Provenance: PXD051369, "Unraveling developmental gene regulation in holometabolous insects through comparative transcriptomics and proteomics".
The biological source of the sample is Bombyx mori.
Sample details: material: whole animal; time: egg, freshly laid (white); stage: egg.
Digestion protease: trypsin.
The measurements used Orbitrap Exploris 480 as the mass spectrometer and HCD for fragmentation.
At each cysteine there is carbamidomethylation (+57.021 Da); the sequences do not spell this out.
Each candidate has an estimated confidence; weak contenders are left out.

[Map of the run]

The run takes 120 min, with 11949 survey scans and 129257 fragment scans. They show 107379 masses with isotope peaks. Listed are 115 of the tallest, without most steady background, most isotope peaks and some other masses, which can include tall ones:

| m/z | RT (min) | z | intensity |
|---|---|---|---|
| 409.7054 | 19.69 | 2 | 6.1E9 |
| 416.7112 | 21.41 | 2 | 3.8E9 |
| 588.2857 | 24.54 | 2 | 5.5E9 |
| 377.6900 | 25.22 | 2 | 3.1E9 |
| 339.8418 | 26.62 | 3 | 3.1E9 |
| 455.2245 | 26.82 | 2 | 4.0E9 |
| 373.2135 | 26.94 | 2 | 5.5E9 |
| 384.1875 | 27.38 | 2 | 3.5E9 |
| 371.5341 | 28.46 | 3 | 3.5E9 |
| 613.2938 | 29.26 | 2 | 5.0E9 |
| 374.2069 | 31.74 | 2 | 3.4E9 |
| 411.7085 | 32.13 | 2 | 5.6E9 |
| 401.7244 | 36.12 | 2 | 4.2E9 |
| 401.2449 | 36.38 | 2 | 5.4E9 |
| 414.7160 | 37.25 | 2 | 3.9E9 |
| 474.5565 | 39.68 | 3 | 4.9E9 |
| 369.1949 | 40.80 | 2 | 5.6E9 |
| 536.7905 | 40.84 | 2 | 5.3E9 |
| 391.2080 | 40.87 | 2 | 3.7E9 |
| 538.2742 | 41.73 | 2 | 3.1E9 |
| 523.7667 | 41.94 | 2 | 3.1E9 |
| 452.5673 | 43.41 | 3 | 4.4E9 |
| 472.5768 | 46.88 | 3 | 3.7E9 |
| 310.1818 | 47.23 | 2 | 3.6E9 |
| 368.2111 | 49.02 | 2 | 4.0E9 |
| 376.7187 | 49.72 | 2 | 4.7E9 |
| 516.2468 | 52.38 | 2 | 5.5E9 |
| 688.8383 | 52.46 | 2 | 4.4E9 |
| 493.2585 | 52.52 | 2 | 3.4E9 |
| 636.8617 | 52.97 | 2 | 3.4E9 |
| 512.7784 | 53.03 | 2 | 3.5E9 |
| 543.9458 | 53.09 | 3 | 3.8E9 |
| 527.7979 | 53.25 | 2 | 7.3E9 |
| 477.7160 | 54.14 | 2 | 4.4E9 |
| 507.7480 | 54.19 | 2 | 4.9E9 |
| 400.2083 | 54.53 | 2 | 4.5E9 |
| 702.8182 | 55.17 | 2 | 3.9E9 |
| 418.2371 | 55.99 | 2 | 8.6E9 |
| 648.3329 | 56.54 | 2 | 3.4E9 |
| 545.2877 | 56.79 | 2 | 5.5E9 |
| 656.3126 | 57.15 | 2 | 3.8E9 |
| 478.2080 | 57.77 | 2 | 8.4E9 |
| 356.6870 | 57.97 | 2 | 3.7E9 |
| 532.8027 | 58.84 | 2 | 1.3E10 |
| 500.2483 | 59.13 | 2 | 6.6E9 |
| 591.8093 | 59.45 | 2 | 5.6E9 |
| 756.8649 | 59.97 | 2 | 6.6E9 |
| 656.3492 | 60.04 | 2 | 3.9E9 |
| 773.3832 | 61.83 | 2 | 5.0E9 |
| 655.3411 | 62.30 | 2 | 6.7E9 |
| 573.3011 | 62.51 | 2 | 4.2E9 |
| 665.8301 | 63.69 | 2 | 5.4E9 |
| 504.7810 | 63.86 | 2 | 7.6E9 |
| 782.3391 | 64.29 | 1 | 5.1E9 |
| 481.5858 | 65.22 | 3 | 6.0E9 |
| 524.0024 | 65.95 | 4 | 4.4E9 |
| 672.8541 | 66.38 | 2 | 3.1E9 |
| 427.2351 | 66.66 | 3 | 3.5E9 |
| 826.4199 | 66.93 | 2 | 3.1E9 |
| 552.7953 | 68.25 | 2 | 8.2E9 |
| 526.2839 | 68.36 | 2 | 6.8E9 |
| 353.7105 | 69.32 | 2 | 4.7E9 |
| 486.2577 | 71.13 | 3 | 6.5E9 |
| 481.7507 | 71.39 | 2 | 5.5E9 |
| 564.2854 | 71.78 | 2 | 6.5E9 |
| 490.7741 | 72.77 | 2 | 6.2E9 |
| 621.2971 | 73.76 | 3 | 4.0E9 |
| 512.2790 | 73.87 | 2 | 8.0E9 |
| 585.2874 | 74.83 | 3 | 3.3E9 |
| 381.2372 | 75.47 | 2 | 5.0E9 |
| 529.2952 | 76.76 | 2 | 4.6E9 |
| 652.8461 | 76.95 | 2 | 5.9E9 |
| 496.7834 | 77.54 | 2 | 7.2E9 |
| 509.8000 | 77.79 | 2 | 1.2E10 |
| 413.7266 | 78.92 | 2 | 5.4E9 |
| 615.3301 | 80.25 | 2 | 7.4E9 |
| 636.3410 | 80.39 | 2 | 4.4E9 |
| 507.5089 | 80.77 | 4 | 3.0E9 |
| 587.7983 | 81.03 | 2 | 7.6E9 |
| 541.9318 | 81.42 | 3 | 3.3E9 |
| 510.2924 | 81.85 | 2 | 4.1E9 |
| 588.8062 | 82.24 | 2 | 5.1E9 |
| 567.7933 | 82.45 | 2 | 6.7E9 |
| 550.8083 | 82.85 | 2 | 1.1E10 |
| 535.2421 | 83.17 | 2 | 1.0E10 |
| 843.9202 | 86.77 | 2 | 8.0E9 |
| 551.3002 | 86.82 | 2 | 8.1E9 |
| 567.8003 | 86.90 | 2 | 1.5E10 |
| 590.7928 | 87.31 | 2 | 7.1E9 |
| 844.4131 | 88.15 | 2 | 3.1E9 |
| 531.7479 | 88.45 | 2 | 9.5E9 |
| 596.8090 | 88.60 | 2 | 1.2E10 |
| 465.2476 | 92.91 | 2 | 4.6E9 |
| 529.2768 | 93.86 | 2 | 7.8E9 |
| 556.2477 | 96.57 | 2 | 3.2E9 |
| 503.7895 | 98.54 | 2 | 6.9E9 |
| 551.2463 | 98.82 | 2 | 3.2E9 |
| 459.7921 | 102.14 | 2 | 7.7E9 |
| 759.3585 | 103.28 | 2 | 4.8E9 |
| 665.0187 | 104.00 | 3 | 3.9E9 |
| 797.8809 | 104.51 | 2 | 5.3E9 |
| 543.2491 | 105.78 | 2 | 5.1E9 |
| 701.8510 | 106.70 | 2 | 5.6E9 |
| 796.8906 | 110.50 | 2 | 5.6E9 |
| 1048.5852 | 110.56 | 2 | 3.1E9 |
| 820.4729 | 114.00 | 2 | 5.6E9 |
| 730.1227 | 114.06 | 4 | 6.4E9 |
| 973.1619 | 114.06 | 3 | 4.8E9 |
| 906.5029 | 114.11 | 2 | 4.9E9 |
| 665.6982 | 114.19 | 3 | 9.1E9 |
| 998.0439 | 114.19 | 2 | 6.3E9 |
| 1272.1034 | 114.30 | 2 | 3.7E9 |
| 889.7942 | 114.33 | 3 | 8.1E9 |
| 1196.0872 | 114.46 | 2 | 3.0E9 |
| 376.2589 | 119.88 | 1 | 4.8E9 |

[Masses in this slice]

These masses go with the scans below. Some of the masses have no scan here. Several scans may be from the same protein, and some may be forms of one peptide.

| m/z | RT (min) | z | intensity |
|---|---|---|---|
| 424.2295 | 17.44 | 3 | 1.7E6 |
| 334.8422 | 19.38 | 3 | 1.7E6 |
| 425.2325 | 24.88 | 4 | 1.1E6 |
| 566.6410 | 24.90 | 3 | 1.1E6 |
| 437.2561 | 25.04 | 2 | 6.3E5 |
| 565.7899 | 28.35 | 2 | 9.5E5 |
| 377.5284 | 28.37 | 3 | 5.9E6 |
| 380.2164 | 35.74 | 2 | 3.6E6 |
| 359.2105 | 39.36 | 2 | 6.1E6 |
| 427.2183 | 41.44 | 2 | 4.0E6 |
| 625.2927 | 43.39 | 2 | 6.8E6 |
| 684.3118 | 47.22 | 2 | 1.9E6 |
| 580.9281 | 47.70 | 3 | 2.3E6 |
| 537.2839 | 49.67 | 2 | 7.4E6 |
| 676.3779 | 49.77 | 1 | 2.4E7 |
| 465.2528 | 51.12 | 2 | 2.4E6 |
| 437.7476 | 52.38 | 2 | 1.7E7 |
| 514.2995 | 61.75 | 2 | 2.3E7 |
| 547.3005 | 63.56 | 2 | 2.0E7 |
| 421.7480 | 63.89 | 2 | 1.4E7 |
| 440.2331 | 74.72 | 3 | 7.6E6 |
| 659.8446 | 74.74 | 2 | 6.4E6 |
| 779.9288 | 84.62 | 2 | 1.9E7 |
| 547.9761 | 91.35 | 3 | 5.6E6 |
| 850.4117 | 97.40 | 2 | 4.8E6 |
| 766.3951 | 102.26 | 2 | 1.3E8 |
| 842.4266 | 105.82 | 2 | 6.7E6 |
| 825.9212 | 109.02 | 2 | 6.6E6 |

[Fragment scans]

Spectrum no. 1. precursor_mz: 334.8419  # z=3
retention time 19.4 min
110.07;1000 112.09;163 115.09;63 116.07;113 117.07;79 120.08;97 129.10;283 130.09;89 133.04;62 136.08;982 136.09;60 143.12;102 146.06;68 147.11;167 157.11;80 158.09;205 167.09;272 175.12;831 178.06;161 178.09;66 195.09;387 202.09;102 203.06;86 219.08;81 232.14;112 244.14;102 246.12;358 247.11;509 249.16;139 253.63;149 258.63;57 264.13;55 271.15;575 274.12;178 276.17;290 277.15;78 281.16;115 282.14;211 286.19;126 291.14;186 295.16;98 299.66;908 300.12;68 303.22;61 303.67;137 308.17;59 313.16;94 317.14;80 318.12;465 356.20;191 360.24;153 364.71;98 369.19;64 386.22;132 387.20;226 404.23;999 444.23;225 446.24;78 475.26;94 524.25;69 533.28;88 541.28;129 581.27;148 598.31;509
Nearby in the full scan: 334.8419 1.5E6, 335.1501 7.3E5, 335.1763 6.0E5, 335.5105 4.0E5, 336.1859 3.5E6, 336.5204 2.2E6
Fragment assignments: 175.12 [y1], 276.17 [y2], 404.23 [y3], 541.28 [y4], 271.15 [y4^2], 598.31 [y5], 299.66 [y5^2], 356.20 [y6^2], 157.11 [y1-18], 158.09 [y1-17], 386.22 [y3-18], 274.12 [b2-18], 444.23 [b4-18], 291.14 [b5-18^2], 264.13 [a2], 167.09 [GH-28 internal], 195.09 [GH internal], 308.17 [IGH internal], 110.07 [imm H], 112.09 [imm R-17], 136.08 [imm Y]
ID: QYIGHQTR (very high, 99%)
Source protein: Bifunctional glutamate/proline--tRNA ligase (A0A8R2HP68)

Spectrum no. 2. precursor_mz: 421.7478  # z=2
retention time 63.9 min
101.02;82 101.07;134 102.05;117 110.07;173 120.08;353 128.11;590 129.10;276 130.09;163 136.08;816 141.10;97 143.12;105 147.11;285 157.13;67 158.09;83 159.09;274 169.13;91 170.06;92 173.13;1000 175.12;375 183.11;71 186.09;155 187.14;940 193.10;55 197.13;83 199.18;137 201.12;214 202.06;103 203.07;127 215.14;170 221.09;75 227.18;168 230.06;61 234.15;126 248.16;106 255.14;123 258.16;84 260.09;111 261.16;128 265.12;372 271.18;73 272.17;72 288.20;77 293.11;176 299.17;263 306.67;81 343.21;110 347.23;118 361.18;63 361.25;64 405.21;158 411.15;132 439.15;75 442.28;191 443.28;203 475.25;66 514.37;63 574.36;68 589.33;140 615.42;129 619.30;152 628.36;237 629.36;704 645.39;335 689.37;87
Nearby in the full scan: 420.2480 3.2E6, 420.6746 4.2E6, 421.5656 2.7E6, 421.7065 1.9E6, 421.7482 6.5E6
Fragment assignments: 175.12 [y1], 272.17 [y2], 343.21 [y3], 442.28 [y4], 628.36 [y5], 215.14 [b2], 158.09 [y1-17], 255.14 [y2-17], 197.13 [b2-18], 187.14 [a2], 159.09 [imm W]
ID: TIWVAPR (high, 85%)
Source protein: Bifunctional glutamate/proline--tRNA ligase (A0A8R2HP68)

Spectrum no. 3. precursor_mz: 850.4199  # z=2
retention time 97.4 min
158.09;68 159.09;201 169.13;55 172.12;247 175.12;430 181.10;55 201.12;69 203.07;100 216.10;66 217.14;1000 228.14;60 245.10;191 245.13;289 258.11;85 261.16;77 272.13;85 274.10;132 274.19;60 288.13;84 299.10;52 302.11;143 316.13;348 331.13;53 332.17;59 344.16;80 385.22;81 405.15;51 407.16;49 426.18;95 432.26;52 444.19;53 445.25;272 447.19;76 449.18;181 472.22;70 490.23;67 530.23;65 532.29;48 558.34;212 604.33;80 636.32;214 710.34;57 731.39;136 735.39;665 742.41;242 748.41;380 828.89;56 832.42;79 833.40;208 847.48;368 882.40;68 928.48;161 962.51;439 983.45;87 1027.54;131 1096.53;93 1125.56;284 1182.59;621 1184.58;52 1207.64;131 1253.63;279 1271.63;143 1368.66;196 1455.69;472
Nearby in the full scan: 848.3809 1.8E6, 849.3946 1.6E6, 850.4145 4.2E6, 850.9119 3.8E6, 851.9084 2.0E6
Fragment assignments: 742.41 [y7], 928.48 [y9], 1027.54 [y10], 1271.63 [y12], 636.32 [y12^2], 316.13 [b2], 1368.66 [b12], 201.12 [y2-17], 385.22 [y4-18], 1207.64 [y12-64], 1253.63 [y12-18], 288.13 [a2], 159.09 [imm W]
ID: WEIPM[Oxidation]VGEPELANAK (high, 90%)
Source protein: Bifunctional glutamate/proline--tRNA ligase (A0A8R2HP68)

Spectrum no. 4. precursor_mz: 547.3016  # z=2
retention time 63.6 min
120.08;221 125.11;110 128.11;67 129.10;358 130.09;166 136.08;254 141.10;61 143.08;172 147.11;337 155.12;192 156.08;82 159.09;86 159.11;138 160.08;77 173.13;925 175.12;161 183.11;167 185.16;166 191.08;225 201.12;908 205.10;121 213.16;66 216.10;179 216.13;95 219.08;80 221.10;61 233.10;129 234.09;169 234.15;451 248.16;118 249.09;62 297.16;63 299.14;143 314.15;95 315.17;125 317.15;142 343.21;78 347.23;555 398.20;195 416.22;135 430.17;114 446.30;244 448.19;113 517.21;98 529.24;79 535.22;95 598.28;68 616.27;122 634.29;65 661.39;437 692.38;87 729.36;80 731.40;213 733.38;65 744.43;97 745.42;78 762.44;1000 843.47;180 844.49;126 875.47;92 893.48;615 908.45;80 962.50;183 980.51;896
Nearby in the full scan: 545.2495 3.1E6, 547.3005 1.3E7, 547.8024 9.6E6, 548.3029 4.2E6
Fragment assignments: 147.11 [y1], 234.15 [y2], 347.23 [y3], 446.30 [y4], 661.39 [y6], 762.44 [y7], 893.48 [y8], 980.51 [y9], 201.12 [b2], 129.10 [y1-18], 130.09 [y1-17], 216.13 [y2-18], 744.43 [y7-18], 875.47 [y8-18], 962.50 [y9-18], 183.11 [b2-18], 314.15 [b3-18], 529.24 [b5-18], 729.36 [b7-18], 173.13 [a2], 185.16 [VL-28 internal], 191.08 [SM-28 internal], 205.10 [MT-28 internal], 213.16 [VL internal], 216.10 [TN internal], 219.08 [SM internal], 233.10 [MT internal], 297.16 [NTV-18 internal], 299.14 [TNT-18 internal], 315.17 [NTV internal], 317.15 [TNT internal], 416.22 [TNTV internal], 448.19 [MTNT internal]
ID: LSMTNTVLSK (very high, 99%)
Source protein: Bifunctional glutamate/proline--tRNA ligase (A0A8R2HP68)

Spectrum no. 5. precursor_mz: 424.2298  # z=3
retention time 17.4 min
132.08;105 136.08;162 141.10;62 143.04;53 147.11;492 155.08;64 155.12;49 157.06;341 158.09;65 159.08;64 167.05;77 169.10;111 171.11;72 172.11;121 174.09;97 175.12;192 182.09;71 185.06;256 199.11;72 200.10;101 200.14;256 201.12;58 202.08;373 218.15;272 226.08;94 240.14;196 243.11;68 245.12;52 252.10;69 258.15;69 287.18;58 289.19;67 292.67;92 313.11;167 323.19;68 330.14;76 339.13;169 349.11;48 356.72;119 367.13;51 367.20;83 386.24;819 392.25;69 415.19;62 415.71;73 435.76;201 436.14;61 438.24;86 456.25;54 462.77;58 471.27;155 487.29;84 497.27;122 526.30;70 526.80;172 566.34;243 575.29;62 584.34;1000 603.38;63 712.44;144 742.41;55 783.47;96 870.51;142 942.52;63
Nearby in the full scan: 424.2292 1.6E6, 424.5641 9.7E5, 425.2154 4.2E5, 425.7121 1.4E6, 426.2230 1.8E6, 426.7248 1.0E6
Fragment assignments: 147.11 [y1], 218.15 [y2], 289.19 [y3], 386.24 [y4], 487.29 [y5], 584.34 [y6], 292.67 [y6^2], 712.44 [y7], 356.72 [y7^2], 783.47 [y8], 870.51 [y9], 435.76 [y9^2], 471.27 [y10^2], 202.08 [b2], 330.14 [b3], 200.14 [y2-18], 201.12 [y2-17], 566.34 [y6-18], 462.77 [y10-17^2], 526.30 [y11-18^2], 526.80 [y11-17^2], 185.06 [b2-17], 313.11 [b3-17], 174.09 [a2], 141.10 [PA-28 internal], 159.08 [AS internal], 169.10 [PA internal], 171.11 [PT-28 internal], 172.11 [QA-28 internal], 199.11 [PT internal], 200.10 [QA internal], 240.14 [PAA internal], 243.11 [NQ internal], 367.20 [PTPA internal], 438.24 [PTPAA internal]
ID: SNQASAKPTPAAK (very high, 99%)
Source protein: Bifunctional glutamate/proline--tRNA ligase (A0A8R2HP68)

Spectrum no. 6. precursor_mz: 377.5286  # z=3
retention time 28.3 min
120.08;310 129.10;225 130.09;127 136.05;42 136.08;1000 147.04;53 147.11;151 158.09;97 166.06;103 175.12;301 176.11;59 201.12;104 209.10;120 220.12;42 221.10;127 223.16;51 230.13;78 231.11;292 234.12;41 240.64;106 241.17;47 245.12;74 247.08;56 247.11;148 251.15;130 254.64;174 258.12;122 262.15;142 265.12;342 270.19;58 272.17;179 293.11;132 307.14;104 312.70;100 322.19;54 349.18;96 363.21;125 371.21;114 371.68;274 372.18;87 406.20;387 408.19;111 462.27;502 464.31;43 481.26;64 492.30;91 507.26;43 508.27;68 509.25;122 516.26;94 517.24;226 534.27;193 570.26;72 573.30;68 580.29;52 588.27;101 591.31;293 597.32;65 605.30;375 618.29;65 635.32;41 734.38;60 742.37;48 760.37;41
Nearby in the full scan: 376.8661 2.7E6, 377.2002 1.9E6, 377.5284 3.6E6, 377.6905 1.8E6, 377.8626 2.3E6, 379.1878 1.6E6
Fragment assignments: 175.12 [y1], 262.15 [y2], 349.18 [y3], 406.20 [y4], 534.27 [y5], 605.30 [y6], 742.37 [y7], 371.68 [y7^2], 597.32 [b5], 158.09 [y1-17], 245.12 [y2-17], 516.26 [y5-18], 517.24 [y5-17], 588.27 [y6-17], 258.12 [b2-18], 371.21 [b3-18], 508.27 [b4-18], 509.25 [b4-17], 254.64 [b4-18^2], 580.29 [b5-17], 322.19 [IHA internal], 120.08 [imm F]
ID: QFIHAQGSSR (very high, 99%)
Source protein: Bifunctional glutamate/proline--tRNA ligase (A0A8R2HP68)

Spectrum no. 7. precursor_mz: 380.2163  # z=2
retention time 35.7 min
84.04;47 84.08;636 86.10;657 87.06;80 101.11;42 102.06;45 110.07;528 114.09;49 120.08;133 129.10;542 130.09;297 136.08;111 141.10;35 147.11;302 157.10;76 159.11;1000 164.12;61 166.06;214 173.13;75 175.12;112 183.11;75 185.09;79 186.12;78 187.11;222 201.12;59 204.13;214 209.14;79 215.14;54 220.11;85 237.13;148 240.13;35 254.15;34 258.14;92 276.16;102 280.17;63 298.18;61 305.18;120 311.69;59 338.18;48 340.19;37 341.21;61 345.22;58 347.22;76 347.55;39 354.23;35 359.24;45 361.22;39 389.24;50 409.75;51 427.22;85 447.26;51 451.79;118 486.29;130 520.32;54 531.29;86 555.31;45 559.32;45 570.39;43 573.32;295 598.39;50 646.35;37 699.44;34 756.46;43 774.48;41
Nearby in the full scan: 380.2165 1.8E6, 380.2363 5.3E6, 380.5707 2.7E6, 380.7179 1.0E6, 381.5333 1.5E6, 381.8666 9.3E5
Fragment assignments: 147.11 [y1], 276.16 [y2], 389.24 [y3], 486.29 [y4], 573.32 [y5], 187.11 [b2], 129.10 [y1-18], 130.09 [y1-17], 258.14 [y2-18], 555.31 [y5-18], 159.11 [a2], 280.17 [SPL-18 internal], 298.18 [SPL internal], 340.19 [PLE internal], 427.22 [SPLE internal], 84.04 [imm E-18], 84.08 [imm K-17], 86.10 [imm L/I], 101.11 [imm K], 102.06 [imm E]
ID: SVSPLEK (very high, 99%)
Source protein: Bifunctional glutamate/proline--tRNA ligase (A0A8R2HP68)

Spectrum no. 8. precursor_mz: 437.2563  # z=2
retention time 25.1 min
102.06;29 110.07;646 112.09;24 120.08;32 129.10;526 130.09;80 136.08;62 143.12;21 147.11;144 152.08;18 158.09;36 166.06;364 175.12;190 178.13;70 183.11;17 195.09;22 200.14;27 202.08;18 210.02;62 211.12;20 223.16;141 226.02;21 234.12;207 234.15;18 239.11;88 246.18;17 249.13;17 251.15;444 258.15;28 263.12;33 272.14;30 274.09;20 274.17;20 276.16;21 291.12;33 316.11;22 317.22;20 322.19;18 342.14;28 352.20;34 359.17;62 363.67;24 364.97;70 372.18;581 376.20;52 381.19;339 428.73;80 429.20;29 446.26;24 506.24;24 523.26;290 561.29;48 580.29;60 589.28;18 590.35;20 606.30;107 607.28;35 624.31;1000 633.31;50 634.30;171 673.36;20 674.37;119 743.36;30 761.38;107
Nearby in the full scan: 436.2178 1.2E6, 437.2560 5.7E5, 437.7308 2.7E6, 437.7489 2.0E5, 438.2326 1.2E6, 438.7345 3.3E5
Fragment assignments: 147.11 [y1], 246.18 [y2], 317.22 [y3], 446.26 [y4], 561.29 [y5], 674.37 [y6], 200.14 [b2], 129.10 [y1-18], 130.09 [y1-17], 183.11 [b2-17], 102.06 [imm E]
ID: AKIDEAVK (high, 90%)
Source protein: Bifunctional glutamate/proline--tRNA ligase (A0A8R2HP68)
Probable second peptide in the scan: IHTFSNR, charge 2, m/z 437.73; its peaks: 175.12 [y1], 251.15 [b2], 352.20 [b3], 376.20 [y3], 523.26 [y4], 624.31 [y5]

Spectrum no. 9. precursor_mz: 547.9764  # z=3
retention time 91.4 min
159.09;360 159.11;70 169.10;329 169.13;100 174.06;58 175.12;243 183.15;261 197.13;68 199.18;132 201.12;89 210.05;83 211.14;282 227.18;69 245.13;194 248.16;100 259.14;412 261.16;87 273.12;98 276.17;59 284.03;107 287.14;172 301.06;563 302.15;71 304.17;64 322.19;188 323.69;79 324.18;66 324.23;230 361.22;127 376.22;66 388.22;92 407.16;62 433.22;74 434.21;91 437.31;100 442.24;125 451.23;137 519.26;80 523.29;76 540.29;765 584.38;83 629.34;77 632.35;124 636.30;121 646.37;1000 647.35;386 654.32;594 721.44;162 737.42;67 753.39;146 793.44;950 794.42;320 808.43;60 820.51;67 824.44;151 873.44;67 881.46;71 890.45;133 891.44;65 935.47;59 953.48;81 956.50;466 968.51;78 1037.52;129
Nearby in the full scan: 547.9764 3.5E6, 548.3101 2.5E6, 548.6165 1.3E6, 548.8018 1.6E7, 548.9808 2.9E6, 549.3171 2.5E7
Fragment assignments: 248.16 [y2], 442.24 [y4], 654.32 [y6], 753.39 [y7], 890.45 [y8], 1037.52 [y9], 519.26 [y9^2], 632.35 [y11^2], 737.42 [y13^2], 169.10 [b2], 361.22 [b4-18]
ID: PAPLLLFHVPDGHTK (high, 95%)
Source protein: Bifunctional glutamate/proline--tRNA ligase (A0A8R2HP68)

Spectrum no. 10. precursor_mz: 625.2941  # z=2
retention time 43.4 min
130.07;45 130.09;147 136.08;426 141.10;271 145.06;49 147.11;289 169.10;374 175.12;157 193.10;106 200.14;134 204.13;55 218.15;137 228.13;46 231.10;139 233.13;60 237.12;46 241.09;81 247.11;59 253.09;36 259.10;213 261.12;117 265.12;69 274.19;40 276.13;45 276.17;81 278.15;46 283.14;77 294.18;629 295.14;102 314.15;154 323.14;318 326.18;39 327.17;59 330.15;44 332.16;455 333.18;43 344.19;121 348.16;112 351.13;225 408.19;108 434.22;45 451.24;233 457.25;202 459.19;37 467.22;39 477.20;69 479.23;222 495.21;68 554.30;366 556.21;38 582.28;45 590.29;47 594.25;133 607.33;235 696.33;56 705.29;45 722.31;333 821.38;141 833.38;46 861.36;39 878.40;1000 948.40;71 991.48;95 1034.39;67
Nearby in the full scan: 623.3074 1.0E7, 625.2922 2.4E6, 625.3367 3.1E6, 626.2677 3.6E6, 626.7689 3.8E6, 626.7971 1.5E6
Fragment assignments: 175.12 [y1], 274.19 [y2], 434.22 [y3], 594.25 [y4], 722.31 [y5], 821.38 [y6], 878.40 [y7], 991.48 [y8], 145.06 [b2], 259.10 [b3], 705.29 [y5-17], 861.36 [y7-17], 241.09 [b3-18]
ID: GSNIGVQCCVR (very high, 99%)
Source protein: Bifunctional glutamate/proline--tRNA ligase (A0A8R2HP68)

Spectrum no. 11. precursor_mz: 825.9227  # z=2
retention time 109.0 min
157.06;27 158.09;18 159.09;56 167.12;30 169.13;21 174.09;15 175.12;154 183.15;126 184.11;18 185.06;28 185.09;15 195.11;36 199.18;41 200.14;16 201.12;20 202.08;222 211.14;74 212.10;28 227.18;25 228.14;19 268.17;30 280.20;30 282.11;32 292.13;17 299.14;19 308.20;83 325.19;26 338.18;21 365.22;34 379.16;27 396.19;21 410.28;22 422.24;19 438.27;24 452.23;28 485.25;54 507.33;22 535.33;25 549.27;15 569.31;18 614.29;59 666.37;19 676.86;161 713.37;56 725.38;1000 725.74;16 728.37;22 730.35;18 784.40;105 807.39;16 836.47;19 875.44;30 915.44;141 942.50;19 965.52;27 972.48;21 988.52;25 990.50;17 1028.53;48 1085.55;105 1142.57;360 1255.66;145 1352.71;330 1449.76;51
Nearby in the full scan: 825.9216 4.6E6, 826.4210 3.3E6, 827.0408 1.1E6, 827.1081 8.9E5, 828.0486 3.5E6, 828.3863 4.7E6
Fragment assignments: 175.12 [y1], 338.18 [y2], 485.25 [y3], 614.29 [y4], 713.37 [y5], 784.40 [y6], 915.44 [y7], 1028.53 [y8], 1085.55 [y9], 1142.57 [y10], 1255.66 [y11], 1352.71 [y12], 676.86 [y12^2], 1449.76 [y13], 725.38 [y13^2], 202.08 [b2], 299.14 [b3], 158.09 [y1-17], 185.06 [b2-17], 282.11 [b3-17], 379.16 [b4-17], 549.27 [b6-17], 174.09 [a2], 167.12 [PP-28 internal], 183.15 [PL-28 internal], 184.11 [NP-28 internal], 195.11 [PP internal], 211.14 [PL internal], 212.10 [NP internal], 228.14 [LGG internal], 268.17 [PLG internal], 308.20 [PPL internal], 325.19 [PLGG internal], 365.22 [PPLG internal], 422.24 [NPPL internal], 438.27 [PLGGL internal], 569.31 [PLGGLM internal]
ID: SNPPLGGLMAVEFYR (very high, 99%)
Source protein: Bifunctional glutamate/proline--tRNA ligase (A0A8R2HP68)

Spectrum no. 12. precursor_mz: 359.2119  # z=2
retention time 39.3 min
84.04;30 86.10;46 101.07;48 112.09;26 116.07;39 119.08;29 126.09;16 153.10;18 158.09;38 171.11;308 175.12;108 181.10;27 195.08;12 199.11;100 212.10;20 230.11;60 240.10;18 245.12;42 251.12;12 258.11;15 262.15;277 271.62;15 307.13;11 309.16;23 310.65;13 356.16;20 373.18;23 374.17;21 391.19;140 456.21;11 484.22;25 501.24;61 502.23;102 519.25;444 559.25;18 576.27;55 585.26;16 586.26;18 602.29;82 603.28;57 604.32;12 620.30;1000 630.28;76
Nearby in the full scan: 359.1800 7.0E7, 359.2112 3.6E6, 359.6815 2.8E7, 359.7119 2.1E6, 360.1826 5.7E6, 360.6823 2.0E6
Fragment assignments: none made
ID: unknown

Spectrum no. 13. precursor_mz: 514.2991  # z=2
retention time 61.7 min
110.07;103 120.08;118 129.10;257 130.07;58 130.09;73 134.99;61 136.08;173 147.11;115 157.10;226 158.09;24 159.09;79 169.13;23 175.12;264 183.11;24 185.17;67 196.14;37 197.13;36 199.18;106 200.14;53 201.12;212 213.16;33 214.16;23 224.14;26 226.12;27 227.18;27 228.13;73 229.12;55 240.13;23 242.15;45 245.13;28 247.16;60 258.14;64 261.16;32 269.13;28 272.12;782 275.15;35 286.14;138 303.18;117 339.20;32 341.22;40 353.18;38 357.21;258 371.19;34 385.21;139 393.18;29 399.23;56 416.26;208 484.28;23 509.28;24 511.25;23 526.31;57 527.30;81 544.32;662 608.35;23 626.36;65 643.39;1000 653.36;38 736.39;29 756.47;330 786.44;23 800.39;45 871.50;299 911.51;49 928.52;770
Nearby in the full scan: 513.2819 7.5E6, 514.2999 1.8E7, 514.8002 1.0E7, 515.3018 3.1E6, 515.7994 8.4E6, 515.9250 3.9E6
Fragment assignments: 175.12 [y1], 303.18 [y2], 416.26 [y3], 544.32 [y4], 643.39 [y5], 756.47 [y6], 871.50 [y7], 928.52 [y8], 157.10 [b2], 272.12 [b3], 385.21 [b4], 484.28 [b5], 158.09 [y1-17], 399.23 [y3-17], 526.31 [y4-18], 527.30 [y4-17], 626.36 [y5-17], 129.10 [a2], 357.21 [a4], 185.17 [IV-28 internal], 200.14 [VQ-28 internal], 201.12 [DI-28 internal], 213.16 [IV internal], 214.16 [QL-28 internal], 228.13 [VQ internal], 229.12 [DI internal], 242.15 [QL internal], 341.22 [IVQ internal]
ID: VGDIVQLQR (very high, 99%)
Source protein: Bifunctional glutamate/proline--tRNA ligase (A0A8R2HP68)

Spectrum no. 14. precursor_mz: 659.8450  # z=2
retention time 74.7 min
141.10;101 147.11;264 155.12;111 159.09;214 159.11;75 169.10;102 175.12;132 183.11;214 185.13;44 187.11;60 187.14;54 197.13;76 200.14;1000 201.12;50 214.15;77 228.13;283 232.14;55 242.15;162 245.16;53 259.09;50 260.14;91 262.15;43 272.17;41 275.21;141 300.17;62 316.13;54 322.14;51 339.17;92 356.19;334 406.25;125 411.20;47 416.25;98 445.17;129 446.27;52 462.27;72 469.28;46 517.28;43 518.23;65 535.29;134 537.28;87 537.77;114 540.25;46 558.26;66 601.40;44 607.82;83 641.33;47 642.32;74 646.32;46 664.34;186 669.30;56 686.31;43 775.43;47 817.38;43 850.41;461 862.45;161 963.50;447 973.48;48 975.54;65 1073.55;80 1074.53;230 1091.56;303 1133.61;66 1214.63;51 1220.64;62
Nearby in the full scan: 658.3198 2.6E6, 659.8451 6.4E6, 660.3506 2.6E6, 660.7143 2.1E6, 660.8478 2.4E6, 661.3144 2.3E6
Fragment assignments: 147.11 [y1], 275.21 [y2], 406.25 [y3], 535.29 [y4], 664.34 [y5], 850.41 [y6], 963.50 [y7], 1091.56 [y8], 228.13 [b2], 356.19 [b3], 469.28 [b4], 517.28 [y4-18], 1073.55 [y8-18], 1074.53 [y8-17], 537.28 [y8-18^2], 537.77 [y8-17^2], 339.17 [b3-17], 200.14 [a2], 214.15 [LQ-28 internal], 242.15 [LQ internal], 259.09 [EE internal], 260.14 [MK internal], 272.17 [LW-28 internal], 300.17 [LW internal], 445.17 [WEE internal], 518.23 [EEMK internal], 558.26 [LWEE internal], 159.09 [imm W]
ID: NLQLWEEMKK (very high, 99%)
Source protein: Bifunctional glutamate/proline--tRNA ligase (A0A8R2HP68)

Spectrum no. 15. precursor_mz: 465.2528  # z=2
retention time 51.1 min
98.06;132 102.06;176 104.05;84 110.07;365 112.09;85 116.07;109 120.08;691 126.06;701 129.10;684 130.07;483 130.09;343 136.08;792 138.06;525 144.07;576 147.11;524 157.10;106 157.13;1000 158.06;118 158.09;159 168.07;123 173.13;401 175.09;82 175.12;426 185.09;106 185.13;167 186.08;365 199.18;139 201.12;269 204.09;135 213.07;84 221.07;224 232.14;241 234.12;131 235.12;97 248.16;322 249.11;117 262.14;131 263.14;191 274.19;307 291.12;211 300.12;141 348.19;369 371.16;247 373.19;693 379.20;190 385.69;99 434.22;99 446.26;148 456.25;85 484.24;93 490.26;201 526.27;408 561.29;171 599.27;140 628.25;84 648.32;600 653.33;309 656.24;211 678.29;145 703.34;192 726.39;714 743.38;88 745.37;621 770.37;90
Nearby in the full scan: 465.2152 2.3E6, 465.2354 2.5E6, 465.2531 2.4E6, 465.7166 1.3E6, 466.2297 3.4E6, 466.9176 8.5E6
Fragment assignments: 147.11 [y1], 262.14 [y2], 446.26 [y4], 561.29 [y5], 648.32 [y6], 745.37 [y7], 373.19 [y7^2], 185.13 [b2], 484.24 [b5], 129.10 [y1-18], 130.09 [y1-17], 157.13 [a2], 456.25 [precursor-18^2], 300.12 [PSD internal], 371.16 [PSDA internal], 599.27 [PSDALD internal]
ID: ALPSDALDK (very high, 99%)
Source protein: Bifunctional glutamate/proline--tRNA ligase (A0A8R2HP68)

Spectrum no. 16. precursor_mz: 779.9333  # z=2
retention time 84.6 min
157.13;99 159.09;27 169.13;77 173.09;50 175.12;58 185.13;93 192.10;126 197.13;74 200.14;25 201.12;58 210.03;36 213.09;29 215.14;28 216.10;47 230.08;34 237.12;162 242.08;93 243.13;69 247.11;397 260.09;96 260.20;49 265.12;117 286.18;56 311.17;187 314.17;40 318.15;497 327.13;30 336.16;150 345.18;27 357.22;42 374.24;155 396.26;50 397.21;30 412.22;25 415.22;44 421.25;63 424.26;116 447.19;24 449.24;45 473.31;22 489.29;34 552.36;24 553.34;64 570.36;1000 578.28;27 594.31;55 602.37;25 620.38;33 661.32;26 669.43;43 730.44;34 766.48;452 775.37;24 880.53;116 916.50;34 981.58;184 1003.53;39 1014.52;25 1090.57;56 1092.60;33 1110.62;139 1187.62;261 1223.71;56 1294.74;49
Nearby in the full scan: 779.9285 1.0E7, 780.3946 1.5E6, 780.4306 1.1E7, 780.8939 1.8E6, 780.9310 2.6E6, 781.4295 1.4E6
Fragment assignments: 260.20 [y2], 374.24 [y3], 473.31 [y4], 570.36 [y5], 669.43 [y6], 766.48 [y7], 880.53 [y8], 981.58 [y9], 1110.62 [y10], 1223.71 [y11], 1294.74 [y12], 265.12 [b2], 336.16 [b3], 449.24 [b4], 578.28 [b5], 357.22 [y3-17], 553.34 [y5-17], 1092.60 [y10-18], 247.11 [b2-18], 318.15 [b3-18], 661.32 [b6-18], 775.37 [b7-18], 237.12 [a2], 421.25 [a4], 157.13 [AL-28 internal], 169.13 [PV-28 internal], 173.09 [TA internal], 185.13 [AL internal], 197.13 [PV internal], 215.14 [LE-28 internal], 216.10 [TN internal], 243.13 [LE internal], 286.18 [TAL internal], 311.17 [NPV internal], 314.17 [ALE internal], 412.22 [TNPV internal], 415.22 [TALE internal], 424.26 [PVNL internal]
ID: YTALETNPVPVNLK (high, 90%)
Source protein: Bifunctional glutamate/proline--tRNA ligase (A0A8R2HP68)
Probable second peptide in the scan: GSDLPSSWQLSQVR, charge 2, m/z 780.40; its peaks: 175.12 [y1], 260.09 [b3], 602.37 [y5], 916.50 [y7], 1003.53 [y8], 1090.57 [y9], 1187.62 [y10]

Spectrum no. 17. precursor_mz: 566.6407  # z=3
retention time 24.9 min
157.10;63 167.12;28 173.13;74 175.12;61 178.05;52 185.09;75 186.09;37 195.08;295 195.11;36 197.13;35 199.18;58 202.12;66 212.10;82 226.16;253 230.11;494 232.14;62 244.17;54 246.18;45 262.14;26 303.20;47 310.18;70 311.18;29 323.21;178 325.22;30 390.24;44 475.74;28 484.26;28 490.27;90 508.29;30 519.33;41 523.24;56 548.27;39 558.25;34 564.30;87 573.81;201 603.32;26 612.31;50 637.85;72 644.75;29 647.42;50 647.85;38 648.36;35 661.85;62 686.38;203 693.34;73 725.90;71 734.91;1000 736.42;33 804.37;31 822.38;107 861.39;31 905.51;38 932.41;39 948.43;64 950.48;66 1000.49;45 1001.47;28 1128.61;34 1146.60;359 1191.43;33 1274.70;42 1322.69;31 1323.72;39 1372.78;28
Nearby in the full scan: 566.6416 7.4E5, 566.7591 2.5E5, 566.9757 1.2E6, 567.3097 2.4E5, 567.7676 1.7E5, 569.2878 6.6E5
Fragment assignments: 246.18 [y2], 303.20 [y3], 390.24 [y4], 564.30 [y6], 693.34 [y7], 822.38 [y8], 950.48 [y9], 475.74 [y9^2], 1146.60 [y11], 573.81 [y11^2], 1274.70 [y12], 637.85 [y12^2], 686.38 [y13^2], 734.91 [y14^2], 490.27 [y14^3], 230.11 [b2], 804.37 [y8-18], 725.90 [y14-18^2], 212.10 [b2-18], 202.12 [a2], 157.10 [GV internal], 167.12 [PP-28 internal], 195.11 [PP internal], 197.13 [PV internal], 226.16 [PK internal], 323.21 [PPK internal], 325.22 [KPV internal], 519.33 [PPKPV internal], 647.42 [PPKPVK internal]
ID: TQPPKPVKEESSSGVK (very high, 99%)
Source protein: Bifunctional glutamate/proline--tRNA ligase (A0A8R2HP68)

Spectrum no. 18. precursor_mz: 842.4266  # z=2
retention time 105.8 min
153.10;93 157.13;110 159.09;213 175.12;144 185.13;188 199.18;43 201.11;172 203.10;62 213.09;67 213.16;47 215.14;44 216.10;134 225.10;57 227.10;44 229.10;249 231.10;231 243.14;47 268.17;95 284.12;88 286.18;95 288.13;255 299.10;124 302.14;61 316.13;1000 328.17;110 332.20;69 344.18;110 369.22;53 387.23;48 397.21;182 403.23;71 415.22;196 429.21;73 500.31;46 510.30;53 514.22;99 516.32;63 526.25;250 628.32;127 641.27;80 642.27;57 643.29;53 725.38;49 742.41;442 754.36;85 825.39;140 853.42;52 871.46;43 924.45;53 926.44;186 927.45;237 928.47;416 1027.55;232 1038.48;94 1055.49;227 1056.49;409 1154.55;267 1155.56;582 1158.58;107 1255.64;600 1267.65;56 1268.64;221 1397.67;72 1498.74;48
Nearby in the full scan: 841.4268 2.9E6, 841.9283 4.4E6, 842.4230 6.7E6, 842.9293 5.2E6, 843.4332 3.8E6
Against scan 3, the neutral mass is about 15.99 Da lighter. Shared peaks include that scan's b2, y7, y9 and y10. Shifted by that mass, divided by the ion's charge: scan 3's y12 to 1255.64, y12^2 to 628.32.
Fragment assignments: 332.20 [y3], 403.23 [y4], 516.32 [y5], 742.41 [y7], 871.46 [y8], 928.47 [y9], 1027.55 [y10], 1158.58 [y11], 1255.64 [y12], 628.32 [y12^2], 316.13 [b2], 429.21 [b3], 725.38 [y7-17], 288.13 [a2], 284.12 [GEP internal], 328.17 [PMV internal], 159.09 [imm W]
ID: WEIPMVGEPELANAK (very high, 99%)
Source protein: Bifunctional glutamate/proline--tRNA ligase (A0A8R2HP68)
Probable second peptide in the scan: LATEIVETAIDMGYR, charge 2, m/z 841.43; its peaks: 175.12 [y1], 185.13 [b2], 286.18 [b3], 415.22 [b4], 526.25 [y4], 641.27 [y5], 754.36 [y6], 926.44 [y8], 1055.49 [y9], 1154.55 [y10], 1267.65 [y11]

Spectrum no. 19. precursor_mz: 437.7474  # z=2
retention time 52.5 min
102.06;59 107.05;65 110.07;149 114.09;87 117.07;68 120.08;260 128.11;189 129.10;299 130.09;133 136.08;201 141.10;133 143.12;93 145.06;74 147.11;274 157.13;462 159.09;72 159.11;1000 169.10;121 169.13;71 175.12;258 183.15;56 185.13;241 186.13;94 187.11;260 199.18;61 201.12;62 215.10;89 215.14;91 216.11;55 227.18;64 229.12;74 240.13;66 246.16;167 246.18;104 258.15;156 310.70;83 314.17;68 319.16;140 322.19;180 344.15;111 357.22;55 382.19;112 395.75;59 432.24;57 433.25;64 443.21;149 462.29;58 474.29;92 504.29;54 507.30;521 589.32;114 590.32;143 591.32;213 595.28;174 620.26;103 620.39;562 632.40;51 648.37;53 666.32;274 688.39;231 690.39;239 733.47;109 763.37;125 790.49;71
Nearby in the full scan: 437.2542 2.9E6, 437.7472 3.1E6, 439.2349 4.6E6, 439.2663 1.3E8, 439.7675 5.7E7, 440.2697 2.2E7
Fragment assignments: 147.11 [y1], 246.18 [y2], 474.29 [y4], 589.32 [y5], 688.39 [y6], 187.11 [b2], 129.10 [y1-18], 130.09 [y1-17], 357.22 [y3-18], 169.10 [b2-18], 159.11 [a2], 314.17 [VVD internal], 344.15 [DVE internal], 443.21 [VDVE internal], 102.06 [imm E]
ID: SVVDVEVK (very high, 98%)
Source protein: Bifunctional glutamate/proline--tRNA ligase (A0A8R2HP68)

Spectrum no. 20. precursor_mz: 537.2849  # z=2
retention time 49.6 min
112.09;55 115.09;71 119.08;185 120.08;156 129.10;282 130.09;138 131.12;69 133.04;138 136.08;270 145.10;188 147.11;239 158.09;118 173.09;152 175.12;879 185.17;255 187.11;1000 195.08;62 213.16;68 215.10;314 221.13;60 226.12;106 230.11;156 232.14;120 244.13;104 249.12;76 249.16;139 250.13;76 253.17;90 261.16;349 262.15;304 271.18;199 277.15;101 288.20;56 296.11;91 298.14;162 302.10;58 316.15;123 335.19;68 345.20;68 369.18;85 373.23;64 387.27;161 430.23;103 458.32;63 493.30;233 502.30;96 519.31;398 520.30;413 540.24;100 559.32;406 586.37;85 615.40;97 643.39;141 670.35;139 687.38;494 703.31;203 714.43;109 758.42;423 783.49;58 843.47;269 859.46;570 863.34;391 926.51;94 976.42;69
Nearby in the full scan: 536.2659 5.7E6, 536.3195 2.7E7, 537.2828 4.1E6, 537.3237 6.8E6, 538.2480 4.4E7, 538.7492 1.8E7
Fragment assignments: 175.12 [y1], 387.27 [y3], 502.30 [y4], 559.32 [y5], 687.38 [y6], 758.42 [y7], 859.46 [y8], 215.10 [b2], 316.15 [b3], 158.09 [y1-17], 670.35 [y6-17], 335.19 [y6-18^2], 298.14 [b3-18], 369.18 [b4-18], 187.11 [a2], 145.10 [TA-28 internal], 173.09 [TA internal], 112.09 [imm R-17]
ID: DVTAQGDLVR (very high, 98%)
Source protein: Bifunctional glutamate/proline--tRNA ligase (A0A8R2HP68)
Probable second peptide in the scan: VLCYYDSR, charge 2, m/z 538.25; its peaks: 213.16 [b2], 262.15 [y2], 540.24 [y4], 703.31 [y5], 863.34 [y6], 976.42 [y7]

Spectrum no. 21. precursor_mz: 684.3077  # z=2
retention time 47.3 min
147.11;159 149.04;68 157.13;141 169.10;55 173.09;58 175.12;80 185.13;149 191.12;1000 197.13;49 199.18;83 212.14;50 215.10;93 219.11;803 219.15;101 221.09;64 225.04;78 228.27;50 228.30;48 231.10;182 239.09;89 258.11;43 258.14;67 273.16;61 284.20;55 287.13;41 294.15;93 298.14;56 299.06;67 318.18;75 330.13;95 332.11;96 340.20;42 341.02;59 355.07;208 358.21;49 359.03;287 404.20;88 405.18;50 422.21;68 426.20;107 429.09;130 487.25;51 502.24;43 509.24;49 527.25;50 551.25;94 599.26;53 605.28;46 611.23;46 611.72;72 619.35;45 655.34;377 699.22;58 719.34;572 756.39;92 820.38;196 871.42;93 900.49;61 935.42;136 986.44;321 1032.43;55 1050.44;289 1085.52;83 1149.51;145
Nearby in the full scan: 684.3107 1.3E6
Fragment assignments: 147.11 [y1], 294.15 [y2], 422.21 [y3], 551.25 [y4], 719.34 [y6], 820.38 [y7], 935.42 [y8], 1050.44 [y9], 1149.51 [y10], 219.11 [b2], 318.18 [b3], 358.21 [y3-64], 404.20 [y3-18], 405.18 [y3-17], 487.25 [y4-64], 655.34 [y6-64], 756.39 [y7-64], 871.42 [y8-64], 986.44 [y9-64], 1032.43 [y9-18], 1085.52 [y10-64], 191.12 [a2], 169.10 [PA internal], 215.10 [VD internal], 258.11 [EQ internal], 298.14 [PAE internal], 330.13 [VDD internal], 332.11 [DDT internal], 426.20 [PAEQ internal]
ID: AFVDDTPAEQM[Oxidation]K (high, 90%)
Source protein: Bifunctional glutamate/proline--tRNA ligase (A0A8R2HP68)

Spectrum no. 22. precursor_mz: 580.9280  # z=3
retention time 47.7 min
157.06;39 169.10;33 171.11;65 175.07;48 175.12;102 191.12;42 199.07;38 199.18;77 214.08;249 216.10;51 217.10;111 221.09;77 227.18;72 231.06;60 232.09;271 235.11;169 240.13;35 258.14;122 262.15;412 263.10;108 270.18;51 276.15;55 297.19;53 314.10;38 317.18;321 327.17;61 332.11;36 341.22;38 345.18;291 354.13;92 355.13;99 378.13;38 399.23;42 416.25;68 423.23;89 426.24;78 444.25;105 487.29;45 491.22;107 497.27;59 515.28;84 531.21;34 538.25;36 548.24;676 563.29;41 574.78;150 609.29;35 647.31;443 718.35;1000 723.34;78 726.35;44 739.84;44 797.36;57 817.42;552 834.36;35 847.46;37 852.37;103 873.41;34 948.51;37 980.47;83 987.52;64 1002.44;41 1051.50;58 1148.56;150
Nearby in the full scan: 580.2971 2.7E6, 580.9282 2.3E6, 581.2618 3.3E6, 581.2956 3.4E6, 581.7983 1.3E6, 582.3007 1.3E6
Fragment assignments: 276.15 [y2], 423.23 [y3], 538.25 [y4], 609.29 [y5], 723.34 [y6], 852.37 [y7], 980.47 [y8], 1148.56 [y10], 574.78 [y10^2], 739.84 [y13^2], 797.36 [y14^2], 263.10 [b2], 378.13 [b3], 258.14 [y2-18], 834.36 [y7-18], 235.11 [a2]
ID: FDDTNPAKENADFEK (very high, 99%)
Source protein: Bifunctional glutamate/proline--tRNA ligase (A0A8R2HP68)
Probable second peptide in the scan: SSGLVAVGGGDSR, charge 2, m/z 581.29; its peaks: 175.07 [b2], 175.12 [y1], 232.09 [b3], 262.15 [y2], 345.18 [b4], 444.25 [b5], 491.22 [y5], 515.28 [b6], 548.24 [y6], 647.31 [y7], 718.35 [y8], 817.42 [y9], 987.52 [y11]

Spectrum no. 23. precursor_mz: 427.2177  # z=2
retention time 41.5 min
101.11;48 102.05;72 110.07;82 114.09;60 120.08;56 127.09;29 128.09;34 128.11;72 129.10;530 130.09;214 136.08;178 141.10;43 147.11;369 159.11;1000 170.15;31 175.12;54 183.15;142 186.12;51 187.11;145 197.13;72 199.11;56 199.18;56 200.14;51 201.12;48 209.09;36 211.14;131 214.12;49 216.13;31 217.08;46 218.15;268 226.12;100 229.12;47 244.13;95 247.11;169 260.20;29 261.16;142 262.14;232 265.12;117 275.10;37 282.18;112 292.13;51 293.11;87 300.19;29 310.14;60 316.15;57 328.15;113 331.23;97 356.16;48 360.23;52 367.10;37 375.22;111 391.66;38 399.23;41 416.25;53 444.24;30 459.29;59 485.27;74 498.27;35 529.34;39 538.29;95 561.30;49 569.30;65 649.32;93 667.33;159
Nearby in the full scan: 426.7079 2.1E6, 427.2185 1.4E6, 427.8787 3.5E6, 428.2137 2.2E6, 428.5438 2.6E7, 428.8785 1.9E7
Fragment assignments: 147.11 [y1], 262.14 [y2], 375.22 [y3], 538.29 [y4], 667.33 [y5], 187.11 [b2], 316.15 [b3], 129.10 [y1-18], 130.09 [y1-17], 244.13 [y2-18], 649.32 [y5-18], 159.11 [a2], 201.12 [VE-28 internal], 229.12 [VE internal], 265.12 [EY-28 internal], 275.10 [EY-18 internal], 293.11 [EY internal], 101.11 [imm K], 102.05 [imm E], 136.08 [imm Y]
ID: SVEYLDK (very high, 98%)
Source protein: Bifunctional glutamate/proline--tRNA ligase (A0A8R2HP68)

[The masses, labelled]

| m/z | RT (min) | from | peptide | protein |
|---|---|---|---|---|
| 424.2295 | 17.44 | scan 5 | SNQASAKPTPAAK | Bifunctional glutamate/proline--tRNA ligase (A0A8R2HP68) |
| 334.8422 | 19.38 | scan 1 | QYIGHQTR | Bifunctional glutamate/proline--tRNA ligase (A0A8R2HP68) |
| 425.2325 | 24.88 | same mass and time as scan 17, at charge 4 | TQPPKPVKEESSSGVK | Bifunctional glutamate/proline--tRNA ligase (A0A8R2HP68) |
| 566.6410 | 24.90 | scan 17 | TQPPKPVKEESSSGVK | Bifunctional glutamate/proline--tRNA ligase (A0A8R2HP68) |
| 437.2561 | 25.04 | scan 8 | AKIDEAVK | Bifunctional glutamate/proline--tRNA ligase (A0A8R2HP68) |
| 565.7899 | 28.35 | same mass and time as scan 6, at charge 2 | QFIHAQGSSR | Bifunctional glutamate/proline--tRNA ligase (A0A8R2HP68) |
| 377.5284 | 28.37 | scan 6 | QFIHAQGSSR | Bifunctional glutamate/proline--tRNA ligase (A0A8R2HP68) |
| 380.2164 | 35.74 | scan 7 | SVSPLEK | Bifunctional glutamate/proline--tRNA ligase (A0A8R2HP68) |
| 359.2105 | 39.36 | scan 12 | no label | - |
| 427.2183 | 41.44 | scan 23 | SVEYLDK | Bifunctional glutamate/proline--tRNA ligase (A0A8R2HP68) |
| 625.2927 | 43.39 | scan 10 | GSNIGVQCCVR | Bifunctional glutamate/proline--tRNA ligase (A0A8R2HP68) |
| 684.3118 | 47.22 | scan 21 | AFVDDTPAEQM[Oxidation]K | Bifunctional glutamate/proline--tRNA ligase (A0A8R2HP68) |
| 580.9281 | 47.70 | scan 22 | FDDTNPAKENADFEK | Bifunctional glutamate/proline--tRNA ligase (A0A8R2HP68) |
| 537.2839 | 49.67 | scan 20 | DVTAQGDLVR | Bifunctional glutamate/proline--tRNA ligase (A0A8R2HP68) |
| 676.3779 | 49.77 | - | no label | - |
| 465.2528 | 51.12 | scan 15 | ALPSDALDK | Bifunctional glutamate/proline--tRNA ligase (A0A8R2HP68) |
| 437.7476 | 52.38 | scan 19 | SVVDVEVK | Bifunctional glutamate/proline--tRNA ligase (A0A8R2HP68) |
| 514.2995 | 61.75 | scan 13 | VGDIVQLQR | Bifunctional glutamate/proline--tRNA ligase (A0A8R2HP68) |
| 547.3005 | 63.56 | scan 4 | LSMTNTVLSK | Bifunctional glutamate/proline--tRNA ligase (A0A8R2HP68) |
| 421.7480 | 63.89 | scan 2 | TIWVAPR | Bifunctional glutamate/proline--tRNA ligase (A0A8R2HP68) |
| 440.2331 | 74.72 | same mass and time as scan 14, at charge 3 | NLQLWEEMKK | Bifunctional glutamate/proline--tRNA ligase (A0A8R2HP68) |
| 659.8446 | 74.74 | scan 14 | NLQLWEEMKK | Bifunctional glutamate/proline--tRNA ligase (A0A8R2HP68) |
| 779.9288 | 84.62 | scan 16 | YTALETNPVPVNLK | Bifunctional glutamate/proline--tRNA ligase (A0A8R2HP68) |
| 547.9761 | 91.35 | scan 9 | PAPLLLFHVPDGHTK | Bifunctional glutamate/proline--tRNA ligase (A0A8R2HP68) |
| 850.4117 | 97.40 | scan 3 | WEIPM[Oxidation]VGEPELANAK | Bifunctional glutamate/proline--tRNA ligase (A0A8R2HP68) |
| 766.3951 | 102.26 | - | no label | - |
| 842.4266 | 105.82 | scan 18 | WEIPMVGEPELANAK | Bifunctional glutamate/proline--tRNA ligase (A0A8R2HP68) |
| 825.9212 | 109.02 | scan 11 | SNPPLGGLMAVEFYR | Bifunctional glutamate/proline--tRNA ligase (A0A8R2HP68) |

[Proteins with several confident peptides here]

- Scans 1, 2, 3, 4, 5, 6, 7, 8, 9, 10, 11, 13, 14, 15, 16, 17, 18, 19, 20, 21, 22 and 23: 21 peptides of Bifunctional glutamate/proline--tRNA ligase (A0A8R2HP68). These scans cover residues 9-23, 67-73, 93-99, 160-168, 242-256, 295-306, 325-345, 432-441, 479-488, 513-526, 549-555, 649-680, 700-714, 881-890, 900-907, 970-977, 1003-1015 and 1019-1034 of its 1541 residues.